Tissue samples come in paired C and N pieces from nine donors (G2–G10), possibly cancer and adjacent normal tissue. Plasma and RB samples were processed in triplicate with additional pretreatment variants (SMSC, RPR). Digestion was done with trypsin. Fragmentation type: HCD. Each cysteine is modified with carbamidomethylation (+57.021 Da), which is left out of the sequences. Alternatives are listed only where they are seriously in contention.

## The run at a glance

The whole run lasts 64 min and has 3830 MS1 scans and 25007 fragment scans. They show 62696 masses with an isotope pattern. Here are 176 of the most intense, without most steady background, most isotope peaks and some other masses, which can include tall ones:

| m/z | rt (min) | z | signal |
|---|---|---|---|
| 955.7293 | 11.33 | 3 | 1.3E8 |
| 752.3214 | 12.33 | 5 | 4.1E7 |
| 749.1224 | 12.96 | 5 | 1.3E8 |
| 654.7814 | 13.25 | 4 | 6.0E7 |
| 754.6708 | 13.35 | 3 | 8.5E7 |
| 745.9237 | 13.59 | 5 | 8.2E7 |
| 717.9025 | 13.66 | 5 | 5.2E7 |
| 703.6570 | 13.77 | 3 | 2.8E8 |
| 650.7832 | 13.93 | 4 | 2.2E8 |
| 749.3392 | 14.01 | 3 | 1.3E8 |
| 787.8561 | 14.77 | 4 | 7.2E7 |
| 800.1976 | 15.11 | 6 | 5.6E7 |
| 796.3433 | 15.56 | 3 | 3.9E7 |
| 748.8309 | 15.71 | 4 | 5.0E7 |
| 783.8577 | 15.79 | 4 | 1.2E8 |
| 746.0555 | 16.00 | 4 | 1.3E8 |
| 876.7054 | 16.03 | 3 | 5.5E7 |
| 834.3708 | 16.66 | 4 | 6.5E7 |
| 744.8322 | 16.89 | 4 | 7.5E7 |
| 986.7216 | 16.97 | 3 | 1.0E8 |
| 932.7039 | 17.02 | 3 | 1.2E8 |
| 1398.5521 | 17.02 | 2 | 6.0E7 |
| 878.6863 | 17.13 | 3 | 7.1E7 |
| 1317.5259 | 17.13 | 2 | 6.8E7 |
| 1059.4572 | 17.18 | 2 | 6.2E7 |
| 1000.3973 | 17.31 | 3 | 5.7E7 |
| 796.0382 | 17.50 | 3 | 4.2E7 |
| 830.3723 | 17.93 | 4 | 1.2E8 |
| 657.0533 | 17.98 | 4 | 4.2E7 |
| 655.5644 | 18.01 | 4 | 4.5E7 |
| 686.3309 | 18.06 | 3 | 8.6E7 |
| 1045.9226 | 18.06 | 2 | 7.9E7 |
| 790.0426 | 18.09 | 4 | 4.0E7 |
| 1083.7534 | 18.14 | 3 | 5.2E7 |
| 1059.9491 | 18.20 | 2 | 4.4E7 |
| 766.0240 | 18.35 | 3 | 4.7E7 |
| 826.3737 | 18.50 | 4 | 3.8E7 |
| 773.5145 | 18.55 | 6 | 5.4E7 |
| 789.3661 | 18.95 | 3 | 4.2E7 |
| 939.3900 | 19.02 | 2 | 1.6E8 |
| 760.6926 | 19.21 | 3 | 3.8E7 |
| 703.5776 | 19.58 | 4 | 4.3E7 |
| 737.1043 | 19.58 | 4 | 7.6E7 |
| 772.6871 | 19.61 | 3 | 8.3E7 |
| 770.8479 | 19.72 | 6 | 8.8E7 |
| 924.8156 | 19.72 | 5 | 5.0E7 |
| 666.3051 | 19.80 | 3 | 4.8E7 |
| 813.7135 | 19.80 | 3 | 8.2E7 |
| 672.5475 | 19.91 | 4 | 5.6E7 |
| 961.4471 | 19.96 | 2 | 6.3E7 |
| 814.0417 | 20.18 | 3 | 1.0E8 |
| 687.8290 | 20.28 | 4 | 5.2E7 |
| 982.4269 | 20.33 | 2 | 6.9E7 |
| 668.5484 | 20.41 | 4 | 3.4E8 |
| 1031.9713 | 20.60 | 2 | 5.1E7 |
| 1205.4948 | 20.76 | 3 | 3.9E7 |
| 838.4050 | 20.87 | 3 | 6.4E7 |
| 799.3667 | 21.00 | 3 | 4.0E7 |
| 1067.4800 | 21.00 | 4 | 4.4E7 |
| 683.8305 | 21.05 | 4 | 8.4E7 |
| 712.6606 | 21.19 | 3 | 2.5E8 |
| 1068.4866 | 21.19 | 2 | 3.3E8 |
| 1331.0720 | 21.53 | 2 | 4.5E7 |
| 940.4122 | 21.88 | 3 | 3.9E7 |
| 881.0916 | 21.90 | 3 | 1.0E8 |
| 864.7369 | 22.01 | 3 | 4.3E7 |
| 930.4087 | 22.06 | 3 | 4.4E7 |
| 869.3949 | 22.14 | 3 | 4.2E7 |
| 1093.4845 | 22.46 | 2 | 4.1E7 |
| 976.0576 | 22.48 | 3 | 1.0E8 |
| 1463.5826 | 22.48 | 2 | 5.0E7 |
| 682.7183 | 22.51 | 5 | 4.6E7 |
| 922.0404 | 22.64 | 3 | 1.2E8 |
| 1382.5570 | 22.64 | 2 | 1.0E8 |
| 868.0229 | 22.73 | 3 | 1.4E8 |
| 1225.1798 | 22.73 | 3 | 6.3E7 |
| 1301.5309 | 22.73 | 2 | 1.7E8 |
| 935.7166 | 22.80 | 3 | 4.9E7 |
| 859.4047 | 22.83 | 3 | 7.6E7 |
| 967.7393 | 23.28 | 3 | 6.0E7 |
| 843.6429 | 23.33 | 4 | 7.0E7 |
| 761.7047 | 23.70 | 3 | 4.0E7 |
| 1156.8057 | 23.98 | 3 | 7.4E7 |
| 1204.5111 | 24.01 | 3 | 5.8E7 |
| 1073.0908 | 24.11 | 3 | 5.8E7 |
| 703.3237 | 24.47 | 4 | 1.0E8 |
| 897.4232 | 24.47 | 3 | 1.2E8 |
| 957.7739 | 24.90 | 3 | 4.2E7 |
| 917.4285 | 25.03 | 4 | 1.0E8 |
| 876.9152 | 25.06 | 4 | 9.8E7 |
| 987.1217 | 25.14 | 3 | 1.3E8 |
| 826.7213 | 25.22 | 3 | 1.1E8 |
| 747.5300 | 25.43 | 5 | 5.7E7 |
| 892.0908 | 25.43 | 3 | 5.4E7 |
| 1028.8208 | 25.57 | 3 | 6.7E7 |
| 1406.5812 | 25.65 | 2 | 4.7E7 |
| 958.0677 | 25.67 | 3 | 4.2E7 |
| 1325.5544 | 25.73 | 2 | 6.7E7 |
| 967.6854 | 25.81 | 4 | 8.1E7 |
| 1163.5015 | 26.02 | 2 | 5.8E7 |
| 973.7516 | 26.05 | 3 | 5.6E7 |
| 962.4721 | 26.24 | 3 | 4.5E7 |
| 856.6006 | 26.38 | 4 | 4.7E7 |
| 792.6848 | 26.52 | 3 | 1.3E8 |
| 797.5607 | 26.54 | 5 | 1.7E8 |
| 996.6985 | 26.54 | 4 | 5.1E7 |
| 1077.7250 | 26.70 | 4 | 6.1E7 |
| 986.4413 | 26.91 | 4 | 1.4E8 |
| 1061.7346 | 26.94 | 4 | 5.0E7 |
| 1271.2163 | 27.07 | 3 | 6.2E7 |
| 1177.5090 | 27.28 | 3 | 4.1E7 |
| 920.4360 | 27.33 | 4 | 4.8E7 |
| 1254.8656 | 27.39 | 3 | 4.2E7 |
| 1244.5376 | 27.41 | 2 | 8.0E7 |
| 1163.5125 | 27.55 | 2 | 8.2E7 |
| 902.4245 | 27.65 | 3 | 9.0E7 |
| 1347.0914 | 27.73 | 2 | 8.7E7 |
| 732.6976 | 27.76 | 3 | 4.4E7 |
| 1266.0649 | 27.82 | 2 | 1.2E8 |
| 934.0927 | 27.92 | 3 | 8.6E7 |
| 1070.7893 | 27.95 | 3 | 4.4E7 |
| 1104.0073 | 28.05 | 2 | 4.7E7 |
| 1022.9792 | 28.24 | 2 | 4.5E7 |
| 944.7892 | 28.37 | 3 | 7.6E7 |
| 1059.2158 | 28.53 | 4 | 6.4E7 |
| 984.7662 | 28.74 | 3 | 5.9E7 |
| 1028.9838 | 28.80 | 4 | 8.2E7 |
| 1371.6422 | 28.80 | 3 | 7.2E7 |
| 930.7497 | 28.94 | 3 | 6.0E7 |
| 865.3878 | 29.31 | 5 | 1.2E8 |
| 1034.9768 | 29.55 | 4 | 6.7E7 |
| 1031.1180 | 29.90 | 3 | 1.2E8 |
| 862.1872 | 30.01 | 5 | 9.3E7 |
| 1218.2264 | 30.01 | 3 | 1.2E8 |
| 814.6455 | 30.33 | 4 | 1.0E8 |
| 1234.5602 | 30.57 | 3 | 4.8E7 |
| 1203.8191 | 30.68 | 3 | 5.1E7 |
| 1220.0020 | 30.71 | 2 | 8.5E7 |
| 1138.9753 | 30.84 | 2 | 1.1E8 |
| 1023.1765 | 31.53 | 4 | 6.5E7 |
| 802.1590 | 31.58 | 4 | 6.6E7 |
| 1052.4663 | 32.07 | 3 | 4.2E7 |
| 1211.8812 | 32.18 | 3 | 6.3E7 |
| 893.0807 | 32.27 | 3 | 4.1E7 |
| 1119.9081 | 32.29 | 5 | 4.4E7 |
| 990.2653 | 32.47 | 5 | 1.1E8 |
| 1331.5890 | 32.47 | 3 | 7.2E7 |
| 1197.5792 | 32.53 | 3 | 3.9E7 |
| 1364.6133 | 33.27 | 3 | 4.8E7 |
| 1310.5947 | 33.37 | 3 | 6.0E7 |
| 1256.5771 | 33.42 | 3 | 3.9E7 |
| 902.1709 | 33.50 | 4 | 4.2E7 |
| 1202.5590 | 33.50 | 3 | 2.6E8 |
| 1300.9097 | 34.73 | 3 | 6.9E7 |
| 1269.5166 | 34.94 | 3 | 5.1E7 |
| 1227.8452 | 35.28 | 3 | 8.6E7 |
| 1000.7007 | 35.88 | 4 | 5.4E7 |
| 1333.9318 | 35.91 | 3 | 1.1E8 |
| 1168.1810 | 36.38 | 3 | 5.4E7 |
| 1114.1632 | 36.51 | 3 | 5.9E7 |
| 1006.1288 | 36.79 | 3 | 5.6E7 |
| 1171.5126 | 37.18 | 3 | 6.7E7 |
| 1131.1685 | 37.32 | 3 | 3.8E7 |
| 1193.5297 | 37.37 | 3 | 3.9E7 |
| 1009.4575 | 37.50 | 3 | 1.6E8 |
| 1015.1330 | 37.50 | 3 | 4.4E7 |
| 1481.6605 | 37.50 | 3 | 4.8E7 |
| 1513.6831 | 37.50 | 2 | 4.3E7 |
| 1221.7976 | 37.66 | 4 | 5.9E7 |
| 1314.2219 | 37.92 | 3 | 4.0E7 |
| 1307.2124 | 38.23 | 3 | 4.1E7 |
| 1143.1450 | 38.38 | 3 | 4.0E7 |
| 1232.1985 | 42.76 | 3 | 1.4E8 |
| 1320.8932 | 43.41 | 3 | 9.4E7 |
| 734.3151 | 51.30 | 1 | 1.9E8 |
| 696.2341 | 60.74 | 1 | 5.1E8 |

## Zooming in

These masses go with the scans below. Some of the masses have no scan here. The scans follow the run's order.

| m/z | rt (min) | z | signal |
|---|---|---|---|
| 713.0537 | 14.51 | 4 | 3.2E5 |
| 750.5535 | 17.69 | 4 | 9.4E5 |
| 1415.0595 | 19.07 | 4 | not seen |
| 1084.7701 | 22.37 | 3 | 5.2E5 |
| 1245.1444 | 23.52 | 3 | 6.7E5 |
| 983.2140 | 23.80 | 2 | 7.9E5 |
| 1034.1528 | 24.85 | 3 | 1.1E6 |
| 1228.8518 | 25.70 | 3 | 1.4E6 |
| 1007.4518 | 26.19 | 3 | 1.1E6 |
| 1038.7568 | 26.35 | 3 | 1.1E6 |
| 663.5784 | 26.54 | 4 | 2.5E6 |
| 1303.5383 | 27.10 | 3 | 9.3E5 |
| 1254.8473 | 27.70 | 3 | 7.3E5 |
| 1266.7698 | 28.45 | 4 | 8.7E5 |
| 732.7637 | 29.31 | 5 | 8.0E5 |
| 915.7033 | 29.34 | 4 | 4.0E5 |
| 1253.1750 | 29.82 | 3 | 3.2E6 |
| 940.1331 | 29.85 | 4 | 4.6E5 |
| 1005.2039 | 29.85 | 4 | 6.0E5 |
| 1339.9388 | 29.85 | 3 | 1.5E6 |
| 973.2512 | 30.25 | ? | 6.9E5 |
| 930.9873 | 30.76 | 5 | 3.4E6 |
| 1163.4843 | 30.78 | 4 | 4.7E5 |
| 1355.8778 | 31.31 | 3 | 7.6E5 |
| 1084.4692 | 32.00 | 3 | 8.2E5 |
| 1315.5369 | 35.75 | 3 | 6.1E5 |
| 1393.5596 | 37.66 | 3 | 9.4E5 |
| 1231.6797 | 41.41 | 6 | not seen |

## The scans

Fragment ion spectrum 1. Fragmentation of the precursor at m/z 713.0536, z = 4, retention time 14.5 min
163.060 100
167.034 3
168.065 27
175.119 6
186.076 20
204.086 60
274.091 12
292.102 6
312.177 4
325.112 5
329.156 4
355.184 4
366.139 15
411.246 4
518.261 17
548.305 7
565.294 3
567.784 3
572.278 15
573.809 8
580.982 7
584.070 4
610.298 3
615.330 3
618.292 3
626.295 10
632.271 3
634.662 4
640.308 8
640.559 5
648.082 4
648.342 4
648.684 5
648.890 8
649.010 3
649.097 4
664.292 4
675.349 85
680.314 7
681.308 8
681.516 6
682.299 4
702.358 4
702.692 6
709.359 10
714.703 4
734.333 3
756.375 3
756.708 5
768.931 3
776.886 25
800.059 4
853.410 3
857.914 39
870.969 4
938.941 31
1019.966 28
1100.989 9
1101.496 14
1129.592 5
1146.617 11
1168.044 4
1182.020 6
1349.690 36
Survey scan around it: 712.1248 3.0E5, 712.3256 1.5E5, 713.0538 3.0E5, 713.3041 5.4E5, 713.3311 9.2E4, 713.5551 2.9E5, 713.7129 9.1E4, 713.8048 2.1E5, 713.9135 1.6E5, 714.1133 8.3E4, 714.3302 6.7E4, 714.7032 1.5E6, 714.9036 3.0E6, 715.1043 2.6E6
Fragment matches: Y1(2+) 675.349, HexNAc 204.086, Y3(2+) 857.914, Y1 1349.690, Y4(2+) 938.941, Y5(2+) 1019.966, HexNAc-2H2O 168.065, Y2(2+) 776.886, HexNAc-H2O 186.076, Y2(3+) 518.261, Y3(3+) 572.278, HexHexNAc 366.139, Y0 1146.617, Y4(3+) 626.295, Y0(2+) 573.809, y4 548.305, Y5(3+) 680.314, y1 175.119, y2 312.177, y3 411.246
Possible sequences: {"VGNNTIHVHR plus an N-glycan near 1703 Da; its composition is open": "90%"}

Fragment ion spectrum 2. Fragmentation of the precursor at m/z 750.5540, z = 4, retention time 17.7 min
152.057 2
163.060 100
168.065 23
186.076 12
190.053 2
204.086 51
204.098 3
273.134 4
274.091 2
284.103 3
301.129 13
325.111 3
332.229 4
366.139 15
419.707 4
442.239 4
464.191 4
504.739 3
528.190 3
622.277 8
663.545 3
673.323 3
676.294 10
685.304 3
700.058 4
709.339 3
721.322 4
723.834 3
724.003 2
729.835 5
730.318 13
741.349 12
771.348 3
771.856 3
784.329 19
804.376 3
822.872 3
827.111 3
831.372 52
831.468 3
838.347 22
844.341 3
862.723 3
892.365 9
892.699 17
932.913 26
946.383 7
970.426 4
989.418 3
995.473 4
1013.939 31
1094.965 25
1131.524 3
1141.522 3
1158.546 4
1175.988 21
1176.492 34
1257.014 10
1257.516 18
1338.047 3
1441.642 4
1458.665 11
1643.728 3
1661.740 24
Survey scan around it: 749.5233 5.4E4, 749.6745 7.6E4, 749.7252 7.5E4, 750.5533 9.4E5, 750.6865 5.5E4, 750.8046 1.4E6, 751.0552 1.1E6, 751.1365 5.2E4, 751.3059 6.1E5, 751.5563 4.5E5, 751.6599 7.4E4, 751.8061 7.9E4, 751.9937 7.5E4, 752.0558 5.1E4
Fragment matches: Y1(2+) 831.372, HexNAc 204.086, Y5(2+) isotope 1176.492, Y3(2+) 1013.939, Y2(2+) 932.913, Y4(2+) 1094.965, Y1 1661.740, HexNAc-2H2O 168.065, Y5(2+) 1175.988, Y5(3+) 784.329, HexHexNAc 366.139, b2 301.129, Y4(3+) 730.318, HexNAc-H2O 186.076, Y0 1458.665, Y3(3+) 676.294, Y2(3+) 622.277, Y0(2+) 729.835, y10 1158.546, b3 464.191, y3 332.229, a2 273.134, y9 995.473, Hex2HexNAc 528.190, y10-NH3 1141.522
Possible sequences: {"YHYN(+1540.53)GTFEDGKK": "90%"}

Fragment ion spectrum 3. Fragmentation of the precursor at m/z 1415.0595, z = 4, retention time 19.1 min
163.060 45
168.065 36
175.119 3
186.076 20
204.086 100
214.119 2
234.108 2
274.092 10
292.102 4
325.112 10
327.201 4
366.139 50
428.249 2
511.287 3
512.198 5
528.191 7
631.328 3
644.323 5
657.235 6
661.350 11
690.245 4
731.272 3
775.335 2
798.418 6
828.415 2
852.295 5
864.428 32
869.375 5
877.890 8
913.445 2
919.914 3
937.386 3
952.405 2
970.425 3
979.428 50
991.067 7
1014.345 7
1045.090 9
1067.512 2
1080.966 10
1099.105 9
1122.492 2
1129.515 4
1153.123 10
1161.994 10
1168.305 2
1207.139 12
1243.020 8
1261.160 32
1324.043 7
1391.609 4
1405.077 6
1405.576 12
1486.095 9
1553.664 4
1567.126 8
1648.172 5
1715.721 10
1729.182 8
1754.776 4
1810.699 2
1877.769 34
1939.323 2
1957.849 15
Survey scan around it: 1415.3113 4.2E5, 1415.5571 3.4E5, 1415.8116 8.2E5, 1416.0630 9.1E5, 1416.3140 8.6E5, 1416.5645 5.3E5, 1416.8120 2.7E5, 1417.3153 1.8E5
Fragment matches: HexNAc 204.086, Y1(2+) 979.428, HexHexNAc 366.139, HexNAc-2H2O 168.065, HexNAc-H2O 186.076, Y1 1957.849, Y2(2+) 1080.966, Y3(2+) 1161.994, NeuAc-H2O 274.092, Y4(2+) 1243.020, Y0(2+) 877.890, Hex2HexNAc 528.191, Y5(2+) 1324.043, y7 798.418, HexHexNAcNeuAc 657.235, HexHexNAcFuc 512.198, Y0 1754.776, y10 1129.515, NeuAc 292.102, y1 175.119, y8 913.445
Possible sequences: {"GYYNQSEDGSHTLQR carrying about 3900 Da of N-glycan of unsettled composition, taking the precursor as the M+2 isotope peak": "90%"}

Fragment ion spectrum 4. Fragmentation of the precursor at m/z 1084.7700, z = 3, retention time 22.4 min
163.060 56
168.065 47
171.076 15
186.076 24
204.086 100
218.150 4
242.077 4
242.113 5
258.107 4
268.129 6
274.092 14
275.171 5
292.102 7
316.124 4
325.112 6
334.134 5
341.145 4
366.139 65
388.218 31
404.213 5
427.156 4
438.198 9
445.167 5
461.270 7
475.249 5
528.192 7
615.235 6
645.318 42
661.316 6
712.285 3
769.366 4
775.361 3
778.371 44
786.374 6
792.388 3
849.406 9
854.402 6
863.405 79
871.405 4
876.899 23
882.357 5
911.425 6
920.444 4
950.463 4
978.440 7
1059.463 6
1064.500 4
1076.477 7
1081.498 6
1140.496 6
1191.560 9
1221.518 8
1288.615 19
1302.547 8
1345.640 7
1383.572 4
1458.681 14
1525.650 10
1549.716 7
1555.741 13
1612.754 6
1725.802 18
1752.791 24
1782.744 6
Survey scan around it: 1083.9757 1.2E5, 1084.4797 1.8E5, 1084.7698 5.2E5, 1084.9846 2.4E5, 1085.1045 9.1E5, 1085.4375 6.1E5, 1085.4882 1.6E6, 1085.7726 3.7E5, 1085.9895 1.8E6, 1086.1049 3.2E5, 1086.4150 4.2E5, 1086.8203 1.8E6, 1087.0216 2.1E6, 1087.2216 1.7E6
Fragment matches: HexNAc 204.086, HexHexNAc 366.139, HexNAc-2H2O 168.065, Y1 1752.791, HexNAc-H2O 186.076, Y1(2+) 876.899, y12-NH3 1288.615, Y5(2+) 1221.518, Hex2HexNAc 528.192, Y0 1549.716, Y2(2+) 978.440, y4 461.270, Y4(2+) 1140.496, Y3(2+) 1059.463, y2 275.171, y8 950.463, y9 1064.500, int(DAA) 258.107, Y0(2+) 775.361
Possible sequences: {"EDAAVNCTDISVQK with an N-glycan of about 1703 Da, composition not settled": "90%"}

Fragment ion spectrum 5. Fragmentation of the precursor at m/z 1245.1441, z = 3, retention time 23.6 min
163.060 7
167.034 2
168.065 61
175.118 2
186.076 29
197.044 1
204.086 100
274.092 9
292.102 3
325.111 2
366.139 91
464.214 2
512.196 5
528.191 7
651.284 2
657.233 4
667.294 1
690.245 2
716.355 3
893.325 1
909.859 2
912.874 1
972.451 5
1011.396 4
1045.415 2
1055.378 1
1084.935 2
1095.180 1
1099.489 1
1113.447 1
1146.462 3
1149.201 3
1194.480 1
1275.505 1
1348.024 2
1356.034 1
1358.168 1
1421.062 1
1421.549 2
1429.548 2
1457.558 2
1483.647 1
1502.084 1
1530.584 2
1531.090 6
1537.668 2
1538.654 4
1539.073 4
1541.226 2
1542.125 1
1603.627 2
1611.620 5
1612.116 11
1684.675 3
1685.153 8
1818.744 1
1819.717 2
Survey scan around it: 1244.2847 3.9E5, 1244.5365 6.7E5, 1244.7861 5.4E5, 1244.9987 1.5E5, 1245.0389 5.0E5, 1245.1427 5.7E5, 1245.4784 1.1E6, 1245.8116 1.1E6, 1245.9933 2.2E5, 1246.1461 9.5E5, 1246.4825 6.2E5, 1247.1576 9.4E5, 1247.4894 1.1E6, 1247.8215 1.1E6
Fragment matches: HexNAc 204.086, HexHexNAc 366.139, HexNAc-2H2O 168.065, HexNAc-H2O 186.076, Hex2HexNAc 528.191, HexHexNAcFuc 512.196, Y1(2+) 1011.396, y10 1146.462, y1 175.118, Y0(2+) 909.859, y9 1045.415, y6 651.284, Y0 1818.744, Y5(2+) 1356.034
Possible sequences: {"DPCSNVTCSFGSTCAR carrying about 1915 Da of N-glycan of unsettled composition": "90%"}

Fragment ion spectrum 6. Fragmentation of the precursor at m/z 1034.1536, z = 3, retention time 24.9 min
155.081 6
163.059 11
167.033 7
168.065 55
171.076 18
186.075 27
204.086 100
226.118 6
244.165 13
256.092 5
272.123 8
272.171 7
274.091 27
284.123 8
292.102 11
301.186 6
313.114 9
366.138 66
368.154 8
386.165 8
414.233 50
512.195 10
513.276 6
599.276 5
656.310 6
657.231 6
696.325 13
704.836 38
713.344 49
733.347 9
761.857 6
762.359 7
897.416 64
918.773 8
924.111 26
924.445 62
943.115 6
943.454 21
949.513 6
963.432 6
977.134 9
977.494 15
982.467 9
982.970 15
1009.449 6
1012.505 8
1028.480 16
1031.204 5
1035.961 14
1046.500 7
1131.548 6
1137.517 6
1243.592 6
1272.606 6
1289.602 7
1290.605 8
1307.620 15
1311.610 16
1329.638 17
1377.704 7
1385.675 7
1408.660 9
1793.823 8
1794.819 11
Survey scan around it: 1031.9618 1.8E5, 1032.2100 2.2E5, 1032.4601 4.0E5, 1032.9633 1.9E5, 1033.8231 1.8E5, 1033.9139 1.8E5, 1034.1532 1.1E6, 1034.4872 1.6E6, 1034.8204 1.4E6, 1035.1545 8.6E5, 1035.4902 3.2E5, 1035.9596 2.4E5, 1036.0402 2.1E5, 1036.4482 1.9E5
Fragment matches: y19(2+) 897.416, y4 414.233, y7 713.344, y14(2+) 704.836, y13 1311.610, p-NH3(3+) 1028.480, y21(2+) isotope 982.970, b14 1307.620, y2 244.165, y19 isotope 1794.819, y14 1408.660, y21(2+) 982.467, b4-H2O 313.114, y15(2+) 733.347, y19 1793.823, y10 1012.505, int(TGP(+15.99)) 272.123, int(P(+15.99)GTGG) 386.165, int(GP(+15.99)P(+15.99)) 284.123, b14-H2O isotope 1290.605, b14-H2O 1289.602, y22(2+) 1046.500, y16(2+) isotope 762.359, b11 1009.449, y16(2+) 761.857, b12 1137.517, y30(3+) 943.115, y24(2+) 1131.548, y13(2+) 656.310, y27(2+) 1272.606, y3 301.186, b3-H2O 256.092, int(P(+15.99)GENGK) 599.276
Possible sequences: {"GDTGP(+15.99)P(+15.99)GPQGLQGLP(+15.99)GTGGPP(+15.99)GENGKP(+15.99)GEP(+15.99)GPK": "30%", "GDTGPP(+15.99)GP(+15.99)QGLQGLP(+15.99)GTGGPP(+15.99)GENGKP(+15.99)GEP(+15.99)GPK": "10%"}
The peaks do not settle the modification site.

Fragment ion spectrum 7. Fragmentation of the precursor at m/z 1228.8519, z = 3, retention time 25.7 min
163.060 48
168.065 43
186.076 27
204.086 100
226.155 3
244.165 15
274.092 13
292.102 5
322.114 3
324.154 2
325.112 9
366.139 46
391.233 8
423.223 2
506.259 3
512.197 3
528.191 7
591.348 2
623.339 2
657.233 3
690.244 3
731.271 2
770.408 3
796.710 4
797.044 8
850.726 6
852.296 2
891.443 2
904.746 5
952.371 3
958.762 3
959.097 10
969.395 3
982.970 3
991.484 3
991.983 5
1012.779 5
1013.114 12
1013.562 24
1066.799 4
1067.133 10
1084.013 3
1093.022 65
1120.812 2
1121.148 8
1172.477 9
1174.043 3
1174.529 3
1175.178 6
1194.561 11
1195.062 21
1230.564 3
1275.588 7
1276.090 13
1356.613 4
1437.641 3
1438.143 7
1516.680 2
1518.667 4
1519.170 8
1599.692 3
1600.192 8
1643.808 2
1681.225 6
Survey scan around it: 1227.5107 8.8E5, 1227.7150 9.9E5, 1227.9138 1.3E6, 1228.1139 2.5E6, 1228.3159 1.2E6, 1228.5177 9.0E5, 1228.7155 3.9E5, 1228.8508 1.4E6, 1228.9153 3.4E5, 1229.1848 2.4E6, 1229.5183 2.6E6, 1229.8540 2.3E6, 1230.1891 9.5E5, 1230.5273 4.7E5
Fragment matches: HexNAc 204.086, Y1(2+) 1093.022, HexHexNAc 366.139, HexNAc-2H2O 168.065, HexNAc-H2O 186.076, y9 1013.562, Y2(2+) isotope 1195.062, y2 244.165, Y3(2+) isotope 1276.090, Y2(2+) 1194.561, Y5(3+) isotope 959.097, Y2(3+) isotope 797.044, y3 391.233, Hex2HexNAc 528.191, Y5(2+) isotope 1438.143, Y3(2+) 1275.588, Y3(3+) 850.726, Y0(2+) isotope 991.983, Y4(3+) 904.746, Y2(3+) 796.710, Y4(2+) 1356.613, Y0(2+) 991.484, b3-NH3 322.114, Y5(3+) 958.762, b9 969.395, b9-NH3 952.371, Y5(2+) 1437.641, y2-H2O 226.155, int(PPEV) 423.223, int(PPE) 324.154, y5 591.348, y15 1643.808, int(PPEVTV) 623.339
Possible sequences: {"SNHTQATNDPPEVTVFPK carrying about 1703 Da of N-glycan of unsettled composition": "90%"}

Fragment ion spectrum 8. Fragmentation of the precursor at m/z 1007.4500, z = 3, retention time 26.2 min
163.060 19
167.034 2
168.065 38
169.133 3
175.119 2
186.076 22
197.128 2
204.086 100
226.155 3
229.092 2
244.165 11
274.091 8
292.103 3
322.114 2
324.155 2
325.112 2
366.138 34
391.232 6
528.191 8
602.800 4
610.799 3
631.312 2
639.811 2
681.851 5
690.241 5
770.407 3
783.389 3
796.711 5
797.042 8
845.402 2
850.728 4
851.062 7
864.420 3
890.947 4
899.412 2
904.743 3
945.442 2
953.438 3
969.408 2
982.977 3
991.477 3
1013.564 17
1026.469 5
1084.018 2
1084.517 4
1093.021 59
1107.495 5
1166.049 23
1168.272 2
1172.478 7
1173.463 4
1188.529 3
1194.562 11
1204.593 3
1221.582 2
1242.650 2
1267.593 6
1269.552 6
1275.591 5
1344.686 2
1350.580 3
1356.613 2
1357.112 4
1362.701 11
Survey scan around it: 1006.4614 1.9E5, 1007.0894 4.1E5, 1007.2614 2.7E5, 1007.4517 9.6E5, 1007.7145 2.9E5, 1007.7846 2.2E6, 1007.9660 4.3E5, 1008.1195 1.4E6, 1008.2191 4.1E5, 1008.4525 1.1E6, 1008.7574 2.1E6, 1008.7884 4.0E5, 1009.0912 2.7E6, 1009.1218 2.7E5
Fragment matches: HexNAc 204.086, Y1(2+) 1093.021, HexNAc-2H2O 168.065, HexHexNAc 366.138, Y1+Fuc(2+) 1166.049, HexNAc-H2O 186.076, y9 1013.564, y2 244.165, Y2(2+) 1194.562, Hex2HexNAc 528.191, Y2(3+) isotope 797.042, Y3(3+) isotope 851.062, y3 391.232, Y2+Fuc(2+) 1267.593, Y2(3+) 796.711, Y3(2+) 1275.591, Y4(2+) isotope 1357.112, Y3(3+) 850.728, y16(2+) 890.947, Y4(3+) 904.743, Y0(2+) 991.477, y2-H2O 226.155, int(PPE) 324.155, b3-NH3 322.114, y11 1242.650, b9 969.408, Y2+Fuc(3+) 845.402, Y4(2+) 1356.613
Possible sequences: {"SNHTQATNDPPEVTVFPK plus an N-glycan near 1038 Da; its composition is open": "90%"}

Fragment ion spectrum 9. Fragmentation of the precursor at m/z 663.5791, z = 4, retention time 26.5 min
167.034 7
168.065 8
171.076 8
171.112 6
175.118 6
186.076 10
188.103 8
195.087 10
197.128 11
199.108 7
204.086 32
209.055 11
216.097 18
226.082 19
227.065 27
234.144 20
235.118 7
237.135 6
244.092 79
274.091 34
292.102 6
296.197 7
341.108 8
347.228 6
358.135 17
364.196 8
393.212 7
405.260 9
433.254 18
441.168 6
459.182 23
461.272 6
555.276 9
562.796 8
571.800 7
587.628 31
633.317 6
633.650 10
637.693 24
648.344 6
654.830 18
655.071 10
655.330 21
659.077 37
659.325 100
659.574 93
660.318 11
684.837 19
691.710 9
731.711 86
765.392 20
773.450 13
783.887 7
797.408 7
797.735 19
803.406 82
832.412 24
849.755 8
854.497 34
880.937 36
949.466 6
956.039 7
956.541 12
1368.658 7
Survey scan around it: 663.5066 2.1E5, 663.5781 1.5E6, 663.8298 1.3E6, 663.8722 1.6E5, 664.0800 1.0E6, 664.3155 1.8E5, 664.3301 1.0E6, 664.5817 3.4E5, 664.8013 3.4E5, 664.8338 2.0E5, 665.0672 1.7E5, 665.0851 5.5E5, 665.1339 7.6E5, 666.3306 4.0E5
Fragment matches: p-NH3(4+) 659.325, p-NH3(4+) isotope 659.574, y22(3+) 731.711, y24(3+) 803.406, b2 244.092, p-H2O(4+) 659.077, y18(2+) 880.937, y18(3+) 587.628, b2-NH3 227.065, y17(2+) 832.412, b4 459.182, y23(3+) 765.392, y2 234.144, b2-H2O 226.082, y14(2+) 684.837, a2 216.097, int(PVVH) 433.254, b3 358.135, y8 773.450, int(PV) 197.128, y19(3+) isotope 633.650, int(GH) 195.087, y17(3+) 555.276, b3-NH3 341.108, y16(2+) 783.887, int(PVV) 296.197, int(PPPT) 393.212, int(HP) 235.118, y14 1368.658, int(TP) 199.108, y3 347.228, y19(3+) 633.317, y4 461.272, int(VH) 237.135, b4-H2O 441.168, int(TP-CO) 171.112, y19(2+) 949.466
Possible sequences: {"DQNTPVVHPPPTPGSCGHGGVVNISK": "90%"}

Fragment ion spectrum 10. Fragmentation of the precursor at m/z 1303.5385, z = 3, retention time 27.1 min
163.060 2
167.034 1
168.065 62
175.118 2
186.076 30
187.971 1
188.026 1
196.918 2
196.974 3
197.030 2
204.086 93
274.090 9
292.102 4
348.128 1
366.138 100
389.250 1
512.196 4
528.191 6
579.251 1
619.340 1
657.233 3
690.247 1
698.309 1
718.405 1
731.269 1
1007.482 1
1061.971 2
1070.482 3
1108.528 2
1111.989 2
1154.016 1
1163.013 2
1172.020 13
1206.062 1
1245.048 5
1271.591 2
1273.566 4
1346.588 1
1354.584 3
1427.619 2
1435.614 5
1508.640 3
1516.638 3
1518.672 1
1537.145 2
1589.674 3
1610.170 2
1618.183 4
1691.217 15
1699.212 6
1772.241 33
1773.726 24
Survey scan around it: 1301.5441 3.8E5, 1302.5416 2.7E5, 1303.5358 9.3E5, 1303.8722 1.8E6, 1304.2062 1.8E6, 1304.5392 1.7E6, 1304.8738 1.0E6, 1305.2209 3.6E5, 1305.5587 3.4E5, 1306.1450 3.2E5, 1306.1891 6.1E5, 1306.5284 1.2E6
Fragment matches: HexHexNAc 366.138, HexNAc 204.086, HexNAc-2H2O 168.065, HexNAc-H2O 186.076, Y1(2+) 1172.020, Hex2HexNAc 528.191, Y4(2+) 1435.614, Y1+Fuc(2+) 1245.048, HexHexNAcFuc 512.196, Y2(2+) 1273.566, Y3(2+) 1354.584, Y0(2+) 1070.482, Y5(2+) 1516.638, y9 1108.528, y1 175.118, y10 1271.591, y3 389.250, Y2+Fuc(2+) 1346.588, y5 619.340, y6 718.405, b7 698.309, b6-H2O 579.251, y8 1007.482
Possible sequences: {"SDAVSHTGNYTCEVTELTR carrying about 1769 Da of N-glycan of unsettled composition": "90%"}

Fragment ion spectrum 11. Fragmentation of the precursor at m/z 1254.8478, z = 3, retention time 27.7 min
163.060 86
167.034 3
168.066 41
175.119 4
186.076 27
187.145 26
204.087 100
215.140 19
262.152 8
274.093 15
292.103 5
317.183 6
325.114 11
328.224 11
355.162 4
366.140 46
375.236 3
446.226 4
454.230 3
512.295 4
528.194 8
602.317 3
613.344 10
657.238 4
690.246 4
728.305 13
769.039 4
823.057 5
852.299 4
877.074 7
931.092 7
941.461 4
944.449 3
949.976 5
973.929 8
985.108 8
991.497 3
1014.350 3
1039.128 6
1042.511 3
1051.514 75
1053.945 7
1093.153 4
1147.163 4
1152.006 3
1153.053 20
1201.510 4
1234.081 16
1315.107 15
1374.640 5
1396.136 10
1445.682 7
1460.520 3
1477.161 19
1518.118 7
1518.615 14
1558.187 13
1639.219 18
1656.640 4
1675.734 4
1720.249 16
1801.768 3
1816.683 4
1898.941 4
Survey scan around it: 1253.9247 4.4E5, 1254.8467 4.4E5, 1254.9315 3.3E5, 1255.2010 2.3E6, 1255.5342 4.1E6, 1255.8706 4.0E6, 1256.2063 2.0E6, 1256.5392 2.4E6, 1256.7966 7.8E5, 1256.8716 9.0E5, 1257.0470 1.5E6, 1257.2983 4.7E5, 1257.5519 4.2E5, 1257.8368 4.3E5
Fragment matches: nothing assigned
Possible sequences: no reliable match

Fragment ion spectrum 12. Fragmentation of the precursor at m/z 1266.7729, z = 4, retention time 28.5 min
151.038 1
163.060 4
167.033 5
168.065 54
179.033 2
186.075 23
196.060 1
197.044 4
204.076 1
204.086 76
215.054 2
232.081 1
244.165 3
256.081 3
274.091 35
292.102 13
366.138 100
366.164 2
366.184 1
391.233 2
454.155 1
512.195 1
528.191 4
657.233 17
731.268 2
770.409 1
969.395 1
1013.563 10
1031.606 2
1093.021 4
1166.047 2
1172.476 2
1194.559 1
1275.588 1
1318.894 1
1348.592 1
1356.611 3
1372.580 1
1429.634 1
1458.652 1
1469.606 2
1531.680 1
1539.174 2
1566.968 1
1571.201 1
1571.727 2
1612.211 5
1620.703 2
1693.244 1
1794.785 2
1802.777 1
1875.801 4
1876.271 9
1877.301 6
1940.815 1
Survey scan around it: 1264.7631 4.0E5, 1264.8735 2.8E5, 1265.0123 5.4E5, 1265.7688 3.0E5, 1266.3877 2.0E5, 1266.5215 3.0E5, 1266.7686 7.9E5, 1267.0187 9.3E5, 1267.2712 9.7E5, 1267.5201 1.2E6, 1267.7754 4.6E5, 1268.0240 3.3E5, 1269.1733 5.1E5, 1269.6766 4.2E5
Fragment matches: nothing assigned
Possible sequences: none found

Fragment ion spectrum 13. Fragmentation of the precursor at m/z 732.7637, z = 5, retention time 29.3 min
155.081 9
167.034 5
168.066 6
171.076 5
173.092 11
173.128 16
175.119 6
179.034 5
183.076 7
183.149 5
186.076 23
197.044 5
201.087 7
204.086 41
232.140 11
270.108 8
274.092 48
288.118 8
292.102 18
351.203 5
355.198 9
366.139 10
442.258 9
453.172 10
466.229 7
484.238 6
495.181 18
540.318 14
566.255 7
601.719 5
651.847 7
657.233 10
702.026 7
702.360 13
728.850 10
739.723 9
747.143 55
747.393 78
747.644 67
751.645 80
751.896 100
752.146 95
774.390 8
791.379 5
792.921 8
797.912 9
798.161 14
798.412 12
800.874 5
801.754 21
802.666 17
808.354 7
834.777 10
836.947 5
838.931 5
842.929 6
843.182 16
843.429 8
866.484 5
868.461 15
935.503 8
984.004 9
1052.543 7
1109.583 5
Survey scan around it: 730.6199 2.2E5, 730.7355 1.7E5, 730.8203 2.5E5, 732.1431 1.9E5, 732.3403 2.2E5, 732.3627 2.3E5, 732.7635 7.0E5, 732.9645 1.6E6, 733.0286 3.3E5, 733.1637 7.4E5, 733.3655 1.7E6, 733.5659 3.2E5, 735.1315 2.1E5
Fragment matches: Y0(4+) isotope 751.896, Y0(4+) 2nd isotope 752.146, Y0(4+) 751.645, NeuAc-H2O 274.092, HexNAc 204.086, HexNAc-H2O 186.076, y23(3+) 801.754, NeuAc 292.102, y25(3+) 868.461, y10(2+) 540.318, y20(3+) isotope 702.360, a2 173.092, HexHexNAcNeuAc 657.233, HexHexNAc 366.139, y24(3+) 834.777, y8(2+) 442.258, y21(3+) 739.723, y19(2+) 984.004, b3-H2O 270.108, y15(2+) 792.921, b3 288.118, y20(3+) 702.026, b2 201.087, y20(2+) 1052.543, b2-H2O 183.076, HexNAc-2H2O 168.066, b5-H2O 484.238, y1 175.119, int(PVPG) 351.203, y8-NH3 866.484
Possible sequences: {"EASITVSVLHGTHSGPSYTPVPGSTRPIR and O-linked sugar of composition HexNAc1Hex1NeuAc1 (+656.228 Da), position not fixed by the fragments": "90%"}

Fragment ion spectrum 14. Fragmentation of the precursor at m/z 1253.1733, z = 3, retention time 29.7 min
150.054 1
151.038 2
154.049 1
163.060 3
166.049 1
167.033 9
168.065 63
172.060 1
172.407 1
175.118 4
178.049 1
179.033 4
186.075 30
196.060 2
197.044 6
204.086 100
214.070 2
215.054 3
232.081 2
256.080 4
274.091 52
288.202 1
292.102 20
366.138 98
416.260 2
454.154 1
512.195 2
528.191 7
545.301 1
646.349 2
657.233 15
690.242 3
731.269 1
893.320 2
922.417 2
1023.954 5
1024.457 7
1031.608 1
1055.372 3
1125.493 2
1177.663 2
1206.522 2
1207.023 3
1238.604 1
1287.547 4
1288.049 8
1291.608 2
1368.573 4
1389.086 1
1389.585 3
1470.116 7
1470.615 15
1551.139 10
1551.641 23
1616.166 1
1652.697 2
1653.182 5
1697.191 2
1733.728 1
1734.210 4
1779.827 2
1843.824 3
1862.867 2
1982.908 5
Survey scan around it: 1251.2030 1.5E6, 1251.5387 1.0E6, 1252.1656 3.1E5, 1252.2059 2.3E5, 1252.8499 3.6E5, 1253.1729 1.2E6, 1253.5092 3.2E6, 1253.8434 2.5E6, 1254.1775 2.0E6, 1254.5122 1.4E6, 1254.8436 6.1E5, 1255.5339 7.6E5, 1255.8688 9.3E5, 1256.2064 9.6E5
Fragment matches: HexNAc 204.086, HexHexNAc 366.138, HexNAc-2H2O 168.065, NeuAc-H2O 274.091, HexNAc-H2O 186.075, NeuAc 292.102, HexHexNAcNeuAc 657.233, Y4(2+) isotope 1288.049, Y1(2+) isotope 1024.457, Hex2HexNAc 528.191, Y1(2+) 1023.954, Y5(2+) 1368.573, y1 175.118, Y4(2+) 1287.547, Y3(2+) isotope 1207.023, Y0 1843.824, Y0(2+) 922.417, Y2(2+) 1125.493, Y3(2+) 1206.522, y3 416.260, b15-NH3 1652.697, y5 646.349, y4 545.301, y2 288.202
Possible sequences: {"GTFTDCALANM(+15.99)TEQIR, glycosylated (about 1914 Da of glycan, composition uncertain)": "90%"}

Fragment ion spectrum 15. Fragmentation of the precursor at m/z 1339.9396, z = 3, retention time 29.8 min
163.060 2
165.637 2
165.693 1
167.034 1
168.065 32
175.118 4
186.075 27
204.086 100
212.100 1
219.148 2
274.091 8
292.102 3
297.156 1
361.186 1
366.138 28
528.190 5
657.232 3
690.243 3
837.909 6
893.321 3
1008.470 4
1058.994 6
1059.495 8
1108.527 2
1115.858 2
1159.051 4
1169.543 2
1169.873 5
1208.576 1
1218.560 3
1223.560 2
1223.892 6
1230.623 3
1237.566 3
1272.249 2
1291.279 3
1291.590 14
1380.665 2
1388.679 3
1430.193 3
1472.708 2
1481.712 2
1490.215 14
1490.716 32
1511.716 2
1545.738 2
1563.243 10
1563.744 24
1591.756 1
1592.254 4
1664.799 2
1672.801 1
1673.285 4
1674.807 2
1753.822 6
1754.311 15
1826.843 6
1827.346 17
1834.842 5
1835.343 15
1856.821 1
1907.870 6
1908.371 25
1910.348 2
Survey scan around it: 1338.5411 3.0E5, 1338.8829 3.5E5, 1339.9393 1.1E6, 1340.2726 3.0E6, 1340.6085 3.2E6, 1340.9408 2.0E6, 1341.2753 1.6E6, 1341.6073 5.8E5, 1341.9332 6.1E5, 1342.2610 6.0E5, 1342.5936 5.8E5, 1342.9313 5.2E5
Fragment matches: HexNAc 204.086, HexNAc-2H2O 168.065, Y1(2+) isotope 1490.716, HexHexNAc 366.138, HexNAc-H2O 186.075, Y1+Fuc(2+) isotope 1563.744, Y5(2+) isotope 1835.343, Y1(2+) 1490.215, Y1+Fuc(2+) 1563.243, y18(2+) isotope 1059.495, Y5(3+) isotope 1223.892, y14(2+) 837.909, y18(2+) 1058.994, Hex2HexNAc 528.190, Y4(3+) isotope 1169.873, Y5(2+) 1834.842, y17(2+) 1008.470, Y2(2+) isotope 1592.254, y20(2+) 1159.051, y1 175.118, Y0(2+) 1388.679, y14 1674.807, Y4(3+) 1169.543, a2 219.148, Y5(3+) 1223.560, y19(2+) 1108.527, b3 361.186, y21(2+) 1208.576, int(PN) 212.100, Y2(2+) 1591.756
Possible sequences: {"FVNVTVTPEDQCRPNNVCTGVLTR with an N-glycan of about 1241 Da, composition not settled": "90%"}

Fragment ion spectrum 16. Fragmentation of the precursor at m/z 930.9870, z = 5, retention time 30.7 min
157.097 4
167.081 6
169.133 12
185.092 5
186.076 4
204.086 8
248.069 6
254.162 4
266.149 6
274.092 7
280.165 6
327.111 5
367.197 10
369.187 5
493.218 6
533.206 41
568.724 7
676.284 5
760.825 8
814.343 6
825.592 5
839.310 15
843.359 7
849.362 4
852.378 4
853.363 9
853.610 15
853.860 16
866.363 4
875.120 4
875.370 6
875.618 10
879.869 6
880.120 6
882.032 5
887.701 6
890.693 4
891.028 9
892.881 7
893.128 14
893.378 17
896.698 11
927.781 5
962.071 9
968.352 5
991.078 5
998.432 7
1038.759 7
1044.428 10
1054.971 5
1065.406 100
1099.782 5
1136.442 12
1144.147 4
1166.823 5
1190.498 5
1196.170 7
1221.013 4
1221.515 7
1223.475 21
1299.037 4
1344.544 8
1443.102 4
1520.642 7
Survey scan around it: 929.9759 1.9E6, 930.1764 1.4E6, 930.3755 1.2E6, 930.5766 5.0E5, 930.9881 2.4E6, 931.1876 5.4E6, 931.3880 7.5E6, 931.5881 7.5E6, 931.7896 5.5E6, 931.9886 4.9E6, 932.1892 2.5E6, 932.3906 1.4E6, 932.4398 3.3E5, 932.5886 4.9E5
Fragment matches: y9 1065.406, y9(2+) 533.206, y11 1223.475, y7 839.310, y10 1136.442, b22(3+) 896.698, b26(3+) 1044.428, b24(3+) 962.071, y14(2+) 760.825, b22(2+) 1344.544, y14 1520.642, y10(2+) 568.724, b16(2+) 998.432, b21(3+) 843.359, b31(3+) 1196.170, b20(2+) isotope 1221.515, b20(3+) 814.343, y4 493.218, int(SC) 248.069, int(PS-H2O) 167.081, b3 369.187, y8 968.352, int(PS) 185.092, b17(2+) 1054.971, b25(3+) 991.078, b5 676.284, b2 254.162, int(PS-CO) 157.097, b20(2+) 1221.013, b14(2+) 852.378
Possible sequences: {"RPDFCPLQCPAHSHYELCGDSCPVSCPSLSAPEGCESACR": "90%"}

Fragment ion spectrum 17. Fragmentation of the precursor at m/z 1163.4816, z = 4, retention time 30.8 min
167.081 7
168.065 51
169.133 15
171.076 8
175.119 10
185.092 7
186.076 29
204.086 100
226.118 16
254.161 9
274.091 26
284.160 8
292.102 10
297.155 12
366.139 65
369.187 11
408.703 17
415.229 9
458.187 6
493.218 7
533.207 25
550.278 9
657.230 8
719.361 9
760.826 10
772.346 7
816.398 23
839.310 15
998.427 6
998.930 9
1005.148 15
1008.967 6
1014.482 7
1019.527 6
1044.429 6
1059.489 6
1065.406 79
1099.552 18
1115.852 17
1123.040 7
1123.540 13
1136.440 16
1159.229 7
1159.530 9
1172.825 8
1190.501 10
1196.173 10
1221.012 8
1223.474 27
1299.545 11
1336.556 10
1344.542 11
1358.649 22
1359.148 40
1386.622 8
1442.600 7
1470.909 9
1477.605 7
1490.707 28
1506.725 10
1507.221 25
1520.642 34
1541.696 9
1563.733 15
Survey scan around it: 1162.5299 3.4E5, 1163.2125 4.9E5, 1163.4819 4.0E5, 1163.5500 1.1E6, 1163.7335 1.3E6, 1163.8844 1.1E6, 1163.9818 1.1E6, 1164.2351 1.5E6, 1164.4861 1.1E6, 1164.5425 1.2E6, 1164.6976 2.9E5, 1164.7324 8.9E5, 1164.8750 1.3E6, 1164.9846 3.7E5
The same neutral mass as scan 16, at another charge and at about the same time. Recurring here: scan 16's y4, y7, y9, y9(2+), y10, y11, y14 and y14(2+).
Fragment matches: y9 1065.406, y14 1520.642, y11 1223.474, y9(2+) 533.207, y10 1136.440, y7 839.310, b3 369.187, b22(2+) 1344.542, y14(2+) 760.826, y12 1336.556, y1 175.119, b31(3+) 1196.173, b16(2+) isotope 998.930, b2 254.161, int(PVS) 284.160, b20(2+) 1221.012, b24(2+) 1442.600, y4 493.218, p-NH3(4+) 1159.229, b8 1014.482, b25-NH3(2+) 1477.605, b26(3+) 1044.429, b16(2+) 998.427
Possible sequences: {"RPDFCPLQCPAHSHYELCGDSCPVSCPSLSAPEGCESACR": "90%"}

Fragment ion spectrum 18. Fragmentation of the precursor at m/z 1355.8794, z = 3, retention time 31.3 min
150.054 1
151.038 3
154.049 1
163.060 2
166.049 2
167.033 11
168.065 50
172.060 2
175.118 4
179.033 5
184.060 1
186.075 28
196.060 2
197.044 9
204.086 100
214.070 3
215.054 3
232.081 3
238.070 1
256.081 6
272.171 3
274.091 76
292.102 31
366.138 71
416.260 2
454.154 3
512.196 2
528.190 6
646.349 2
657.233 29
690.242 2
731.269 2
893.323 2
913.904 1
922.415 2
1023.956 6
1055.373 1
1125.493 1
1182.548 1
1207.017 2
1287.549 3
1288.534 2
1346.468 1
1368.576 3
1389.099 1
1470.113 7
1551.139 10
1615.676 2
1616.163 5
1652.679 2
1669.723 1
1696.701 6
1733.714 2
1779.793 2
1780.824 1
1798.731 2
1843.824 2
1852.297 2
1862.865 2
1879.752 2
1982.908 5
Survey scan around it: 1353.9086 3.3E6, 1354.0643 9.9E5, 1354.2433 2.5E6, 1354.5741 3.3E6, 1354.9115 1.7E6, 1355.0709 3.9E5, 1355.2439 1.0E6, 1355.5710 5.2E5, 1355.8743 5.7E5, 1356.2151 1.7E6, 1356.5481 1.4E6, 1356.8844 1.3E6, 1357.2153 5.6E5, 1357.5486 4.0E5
Fragment matches: HexNAc 204.086, NeuAc-H2O 274.091, HexHexNAc 366.138, HexNAc-2H2O 168.065, NeuAc 292.102, HexHexNAcNeuAc 657.233, HexNAc-H2O 186.075, Hex2HexNAc 528.190, Y1(2+) 1023.956, y1 175.118, Y4(2+) 1287.549, Y5(2+) 1368.576, HexHexNAcFuc 512.196, Y0 1843.824, Y0(2+) 922.415, y3 416.260, b15-NH3 1652.679, y5 646.349, Y2(2+) 1125.493, b15 1669.723
Possible sequences: {"GTFTDCALAN(+2221.79)M(+15.99)TEQIR": "90%"}

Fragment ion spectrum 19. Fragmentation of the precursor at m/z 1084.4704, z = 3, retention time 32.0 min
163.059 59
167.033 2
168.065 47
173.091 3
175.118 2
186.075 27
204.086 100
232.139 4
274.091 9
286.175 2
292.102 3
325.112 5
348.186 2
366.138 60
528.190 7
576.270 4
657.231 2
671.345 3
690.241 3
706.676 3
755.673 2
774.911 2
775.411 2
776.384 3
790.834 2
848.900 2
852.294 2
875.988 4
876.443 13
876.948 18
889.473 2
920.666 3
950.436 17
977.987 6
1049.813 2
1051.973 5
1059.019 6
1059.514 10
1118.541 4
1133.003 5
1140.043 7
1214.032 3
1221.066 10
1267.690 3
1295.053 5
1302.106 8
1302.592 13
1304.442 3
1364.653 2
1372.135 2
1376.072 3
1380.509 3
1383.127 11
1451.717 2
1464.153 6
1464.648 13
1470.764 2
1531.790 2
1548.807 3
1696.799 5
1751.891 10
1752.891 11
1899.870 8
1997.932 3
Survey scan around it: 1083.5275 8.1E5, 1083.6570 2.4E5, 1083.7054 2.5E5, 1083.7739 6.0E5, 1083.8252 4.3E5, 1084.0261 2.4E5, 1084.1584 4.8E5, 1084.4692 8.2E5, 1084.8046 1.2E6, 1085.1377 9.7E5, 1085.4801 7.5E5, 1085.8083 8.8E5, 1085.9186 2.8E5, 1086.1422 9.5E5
Fragment matches: HexNAc 204.086, HexHexNAc 366.138, HexNAc-2H2O 168.065, HexNAc-H2O 186.075, Y1(2+) isotope 876.948, Y1(2+) 876.443, Y1 isotope 1752.891, Y5(2+) 1221.066, Y3(2+) isotope 1059.514, Y1 1751.891, Hex2HexNAc 528.190, Y4(2+) 1140.043, Y2(2+) 977.987, Y3(2+) 1059.019, Y0 1548.807, y6 671.345, b2 173.091, b3 286.175, y3 348.186, Y0(2+) isotope 775.411, Y0(2+) 774.911
Possible sequences: {"TAIFAFNISHVSNK plus an N-glycan near 1703 Da; its composition is open": "90%"}

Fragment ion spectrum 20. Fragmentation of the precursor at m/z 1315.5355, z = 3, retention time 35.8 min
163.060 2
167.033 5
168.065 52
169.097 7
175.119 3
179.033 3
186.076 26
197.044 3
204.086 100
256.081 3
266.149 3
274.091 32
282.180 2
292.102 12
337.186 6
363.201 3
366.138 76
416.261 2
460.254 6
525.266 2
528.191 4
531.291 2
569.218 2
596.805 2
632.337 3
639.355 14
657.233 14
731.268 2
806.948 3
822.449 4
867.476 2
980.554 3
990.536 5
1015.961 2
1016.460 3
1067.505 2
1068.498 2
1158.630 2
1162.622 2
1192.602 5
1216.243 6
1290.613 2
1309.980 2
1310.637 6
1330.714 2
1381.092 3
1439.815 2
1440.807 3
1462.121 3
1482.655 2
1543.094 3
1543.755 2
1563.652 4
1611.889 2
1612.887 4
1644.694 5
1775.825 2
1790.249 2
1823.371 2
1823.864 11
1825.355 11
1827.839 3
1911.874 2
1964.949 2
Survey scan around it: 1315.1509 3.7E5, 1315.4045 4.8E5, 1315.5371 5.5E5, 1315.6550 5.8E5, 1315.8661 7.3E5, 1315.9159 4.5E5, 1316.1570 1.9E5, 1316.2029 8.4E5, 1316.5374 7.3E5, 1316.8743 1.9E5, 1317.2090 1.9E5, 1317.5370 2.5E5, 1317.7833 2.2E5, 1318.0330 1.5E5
Fragment matches: nothing assigned
Possible sequences: none found

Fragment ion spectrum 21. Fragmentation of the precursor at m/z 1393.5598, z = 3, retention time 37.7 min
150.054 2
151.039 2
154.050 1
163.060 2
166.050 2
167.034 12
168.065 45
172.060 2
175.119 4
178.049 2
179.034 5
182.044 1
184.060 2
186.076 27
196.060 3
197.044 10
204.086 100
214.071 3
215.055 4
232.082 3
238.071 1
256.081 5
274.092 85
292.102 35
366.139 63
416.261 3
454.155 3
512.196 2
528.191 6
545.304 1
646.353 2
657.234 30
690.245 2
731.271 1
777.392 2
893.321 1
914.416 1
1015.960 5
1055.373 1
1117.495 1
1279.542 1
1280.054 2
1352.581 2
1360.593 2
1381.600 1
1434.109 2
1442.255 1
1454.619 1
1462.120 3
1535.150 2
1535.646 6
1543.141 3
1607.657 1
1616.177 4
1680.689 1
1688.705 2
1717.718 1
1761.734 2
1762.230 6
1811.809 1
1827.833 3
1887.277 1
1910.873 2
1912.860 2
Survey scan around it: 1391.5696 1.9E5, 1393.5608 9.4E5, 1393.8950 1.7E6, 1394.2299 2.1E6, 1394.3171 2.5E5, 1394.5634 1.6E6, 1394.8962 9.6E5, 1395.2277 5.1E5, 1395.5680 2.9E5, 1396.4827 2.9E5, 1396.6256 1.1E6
Fragment matches: HexNAc 204.086, NeuAc-H2O 274.092, HexHexNAc 366.139, HexNAc-2H2O 168.065, NeuAc 292.102, HexHexNAcNeuAc 657.234, HexNAc-H2O 186.076, Hex2HexNAc 528.191, Y1(2+) 1015.960, y1 175.119, Y0 1827.833, y3 416.261, Y4(2+) isotope 1280.054, HexHexNAcFuc 512.196, y5 646.353, y6 777.392, y4 545.304, Y0(2+) 914.416, Y2(2+) 1117.495, Y4(2+) 1279.542
Possible sequences: {"GTFTDCALAN(+2350.83)MTEQIR": "90%"}

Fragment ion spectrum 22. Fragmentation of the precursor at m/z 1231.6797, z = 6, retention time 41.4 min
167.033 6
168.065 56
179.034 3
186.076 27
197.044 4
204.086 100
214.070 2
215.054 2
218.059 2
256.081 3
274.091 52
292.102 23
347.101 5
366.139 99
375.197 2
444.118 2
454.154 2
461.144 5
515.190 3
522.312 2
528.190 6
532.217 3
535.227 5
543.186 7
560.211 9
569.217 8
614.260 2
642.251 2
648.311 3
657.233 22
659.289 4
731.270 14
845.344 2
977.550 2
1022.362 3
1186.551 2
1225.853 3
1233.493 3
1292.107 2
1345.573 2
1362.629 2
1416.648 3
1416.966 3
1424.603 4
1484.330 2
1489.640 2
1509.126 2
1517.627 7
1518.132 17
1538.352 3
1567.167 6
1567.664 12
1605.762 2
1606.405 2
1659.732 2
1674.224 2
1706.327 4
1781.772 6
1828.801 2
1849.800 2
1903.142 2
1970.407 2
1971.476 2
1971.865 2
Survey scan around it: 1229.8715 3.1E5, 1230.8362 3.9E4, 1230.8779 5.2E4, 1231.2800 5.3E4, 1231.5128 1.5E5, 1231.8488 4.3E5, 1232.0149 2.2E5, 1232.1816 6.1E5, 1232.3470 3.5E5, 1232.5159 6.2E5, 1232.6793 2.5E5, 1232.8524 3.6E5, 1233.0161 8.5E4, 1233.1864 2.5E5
Fragment matches: nothing assigned
Possible sequences: unknown

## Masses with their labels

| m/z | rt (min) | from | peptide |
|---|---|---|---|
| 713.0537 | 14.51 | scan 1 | VGNNTIHVHR plus an N-glycan near 1703 Da; its composition is open |
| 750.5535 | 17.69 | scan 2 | YHYN(+1540.53)GTFEDGKK |
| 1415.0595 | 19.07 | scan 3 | GYYNQSEDGSHTLQR with an N-glycan of about 3900 Da, composition not settled, taking the precursor as the M+2 isotope peak |
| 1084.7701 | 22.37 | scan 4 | EDAAVNCTDISVQK carrying about 1703 Da of N-glycan of unsettled composition |
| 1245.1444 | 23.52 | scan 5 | DPCSNVTCSFGSTCAR plus an N-glycan near 1915 Da; its composition is open |
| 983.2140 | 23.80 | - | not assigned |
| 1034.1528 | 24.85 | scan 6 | GDTGP(+15.99)P(+15.99)GPQGLQGLP(+15.99)GTGGPP(+15.99)GENGKP(+15.99)GEP(+15.99)GPK (only a guess) |
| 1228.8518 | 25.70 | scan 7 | SNHTQATNDPPEVTVFPK, glycosylated (about 1703 Da of glycan, composition uncertain) |
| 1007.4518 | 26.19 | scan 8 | SNHTQATNDPPEVTVFPK carrying about 1038 Da of N-glycan of unsettled composition |
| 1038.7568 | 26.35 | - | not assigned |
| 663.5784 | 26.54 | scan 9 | DQNTPVVHPPPTPGSCGHGGVVNISK |
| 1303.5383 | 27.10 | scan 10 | SDAVSHTGNYTCEVTELTR with an N-glycan of about 1769 Da, composition not settled |
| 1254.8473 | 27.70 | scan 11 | not assigned |
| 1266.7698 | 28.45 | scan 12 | not assigned |
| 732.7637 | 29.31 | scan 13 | EASITVSVLHGTHSGPSYTPVPGSTRPIR plus O-linked sugar of composition HexNAc1Hex1NeuAc1 (+656.228 Da), site not determined |
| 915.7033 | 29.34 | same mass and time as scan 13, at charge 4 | EASITVSVLHGTHSGPSYTPVPGSTRPIR with O-linked sugar of composition HexNAc1Hex1NeuAc1 (+656.228 Da); the site is not settled |
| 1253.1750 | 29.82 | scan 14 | GTFTDCALANM(+15.99)TEQIR with an N-glycan of about 1914 Da, composition not settled |
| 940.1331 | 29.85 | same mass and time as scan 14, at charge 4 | GTFTDCALANM(+15.99)TEQIR with an N-glycan of about 1914 Da, composition not settled |
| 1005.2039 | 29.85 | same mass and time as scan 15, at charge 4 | FVNVTVTPEDQCRPNNVCTGVLTR with an N-glycan of about 1241 Da, composition not settled |
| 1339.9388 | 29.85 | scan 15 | FVNVTVTPEDQCRPNNVCTGVLTR with an N-glycan of about 1241 Da, composition not settled |
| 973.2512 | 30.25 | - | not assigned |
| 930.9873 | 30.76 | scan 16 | RPDFCPLQCPAHSHYELCGDSCPVSCPSLSAPEGCESACR |
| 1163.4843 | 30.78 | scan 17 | RPDFCPLQCPAHSHYELCGDSCPVSCPSLSAPEGCESACR |
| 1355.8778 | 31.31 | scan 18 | GTFTDCALAN(+2221.79)M(+15.99)TEQIR |
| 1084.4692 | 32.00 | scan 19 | TAIFAFNISHVSNK, glycosylated (about 1703 Da of glycan, composition uncertain) |
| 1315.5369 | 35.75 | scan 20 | not assigned |
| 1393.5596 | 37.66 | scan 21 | GTFTDCALAN(+2350.83)MTEQIR |
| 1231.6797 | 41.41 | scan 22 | not assigned |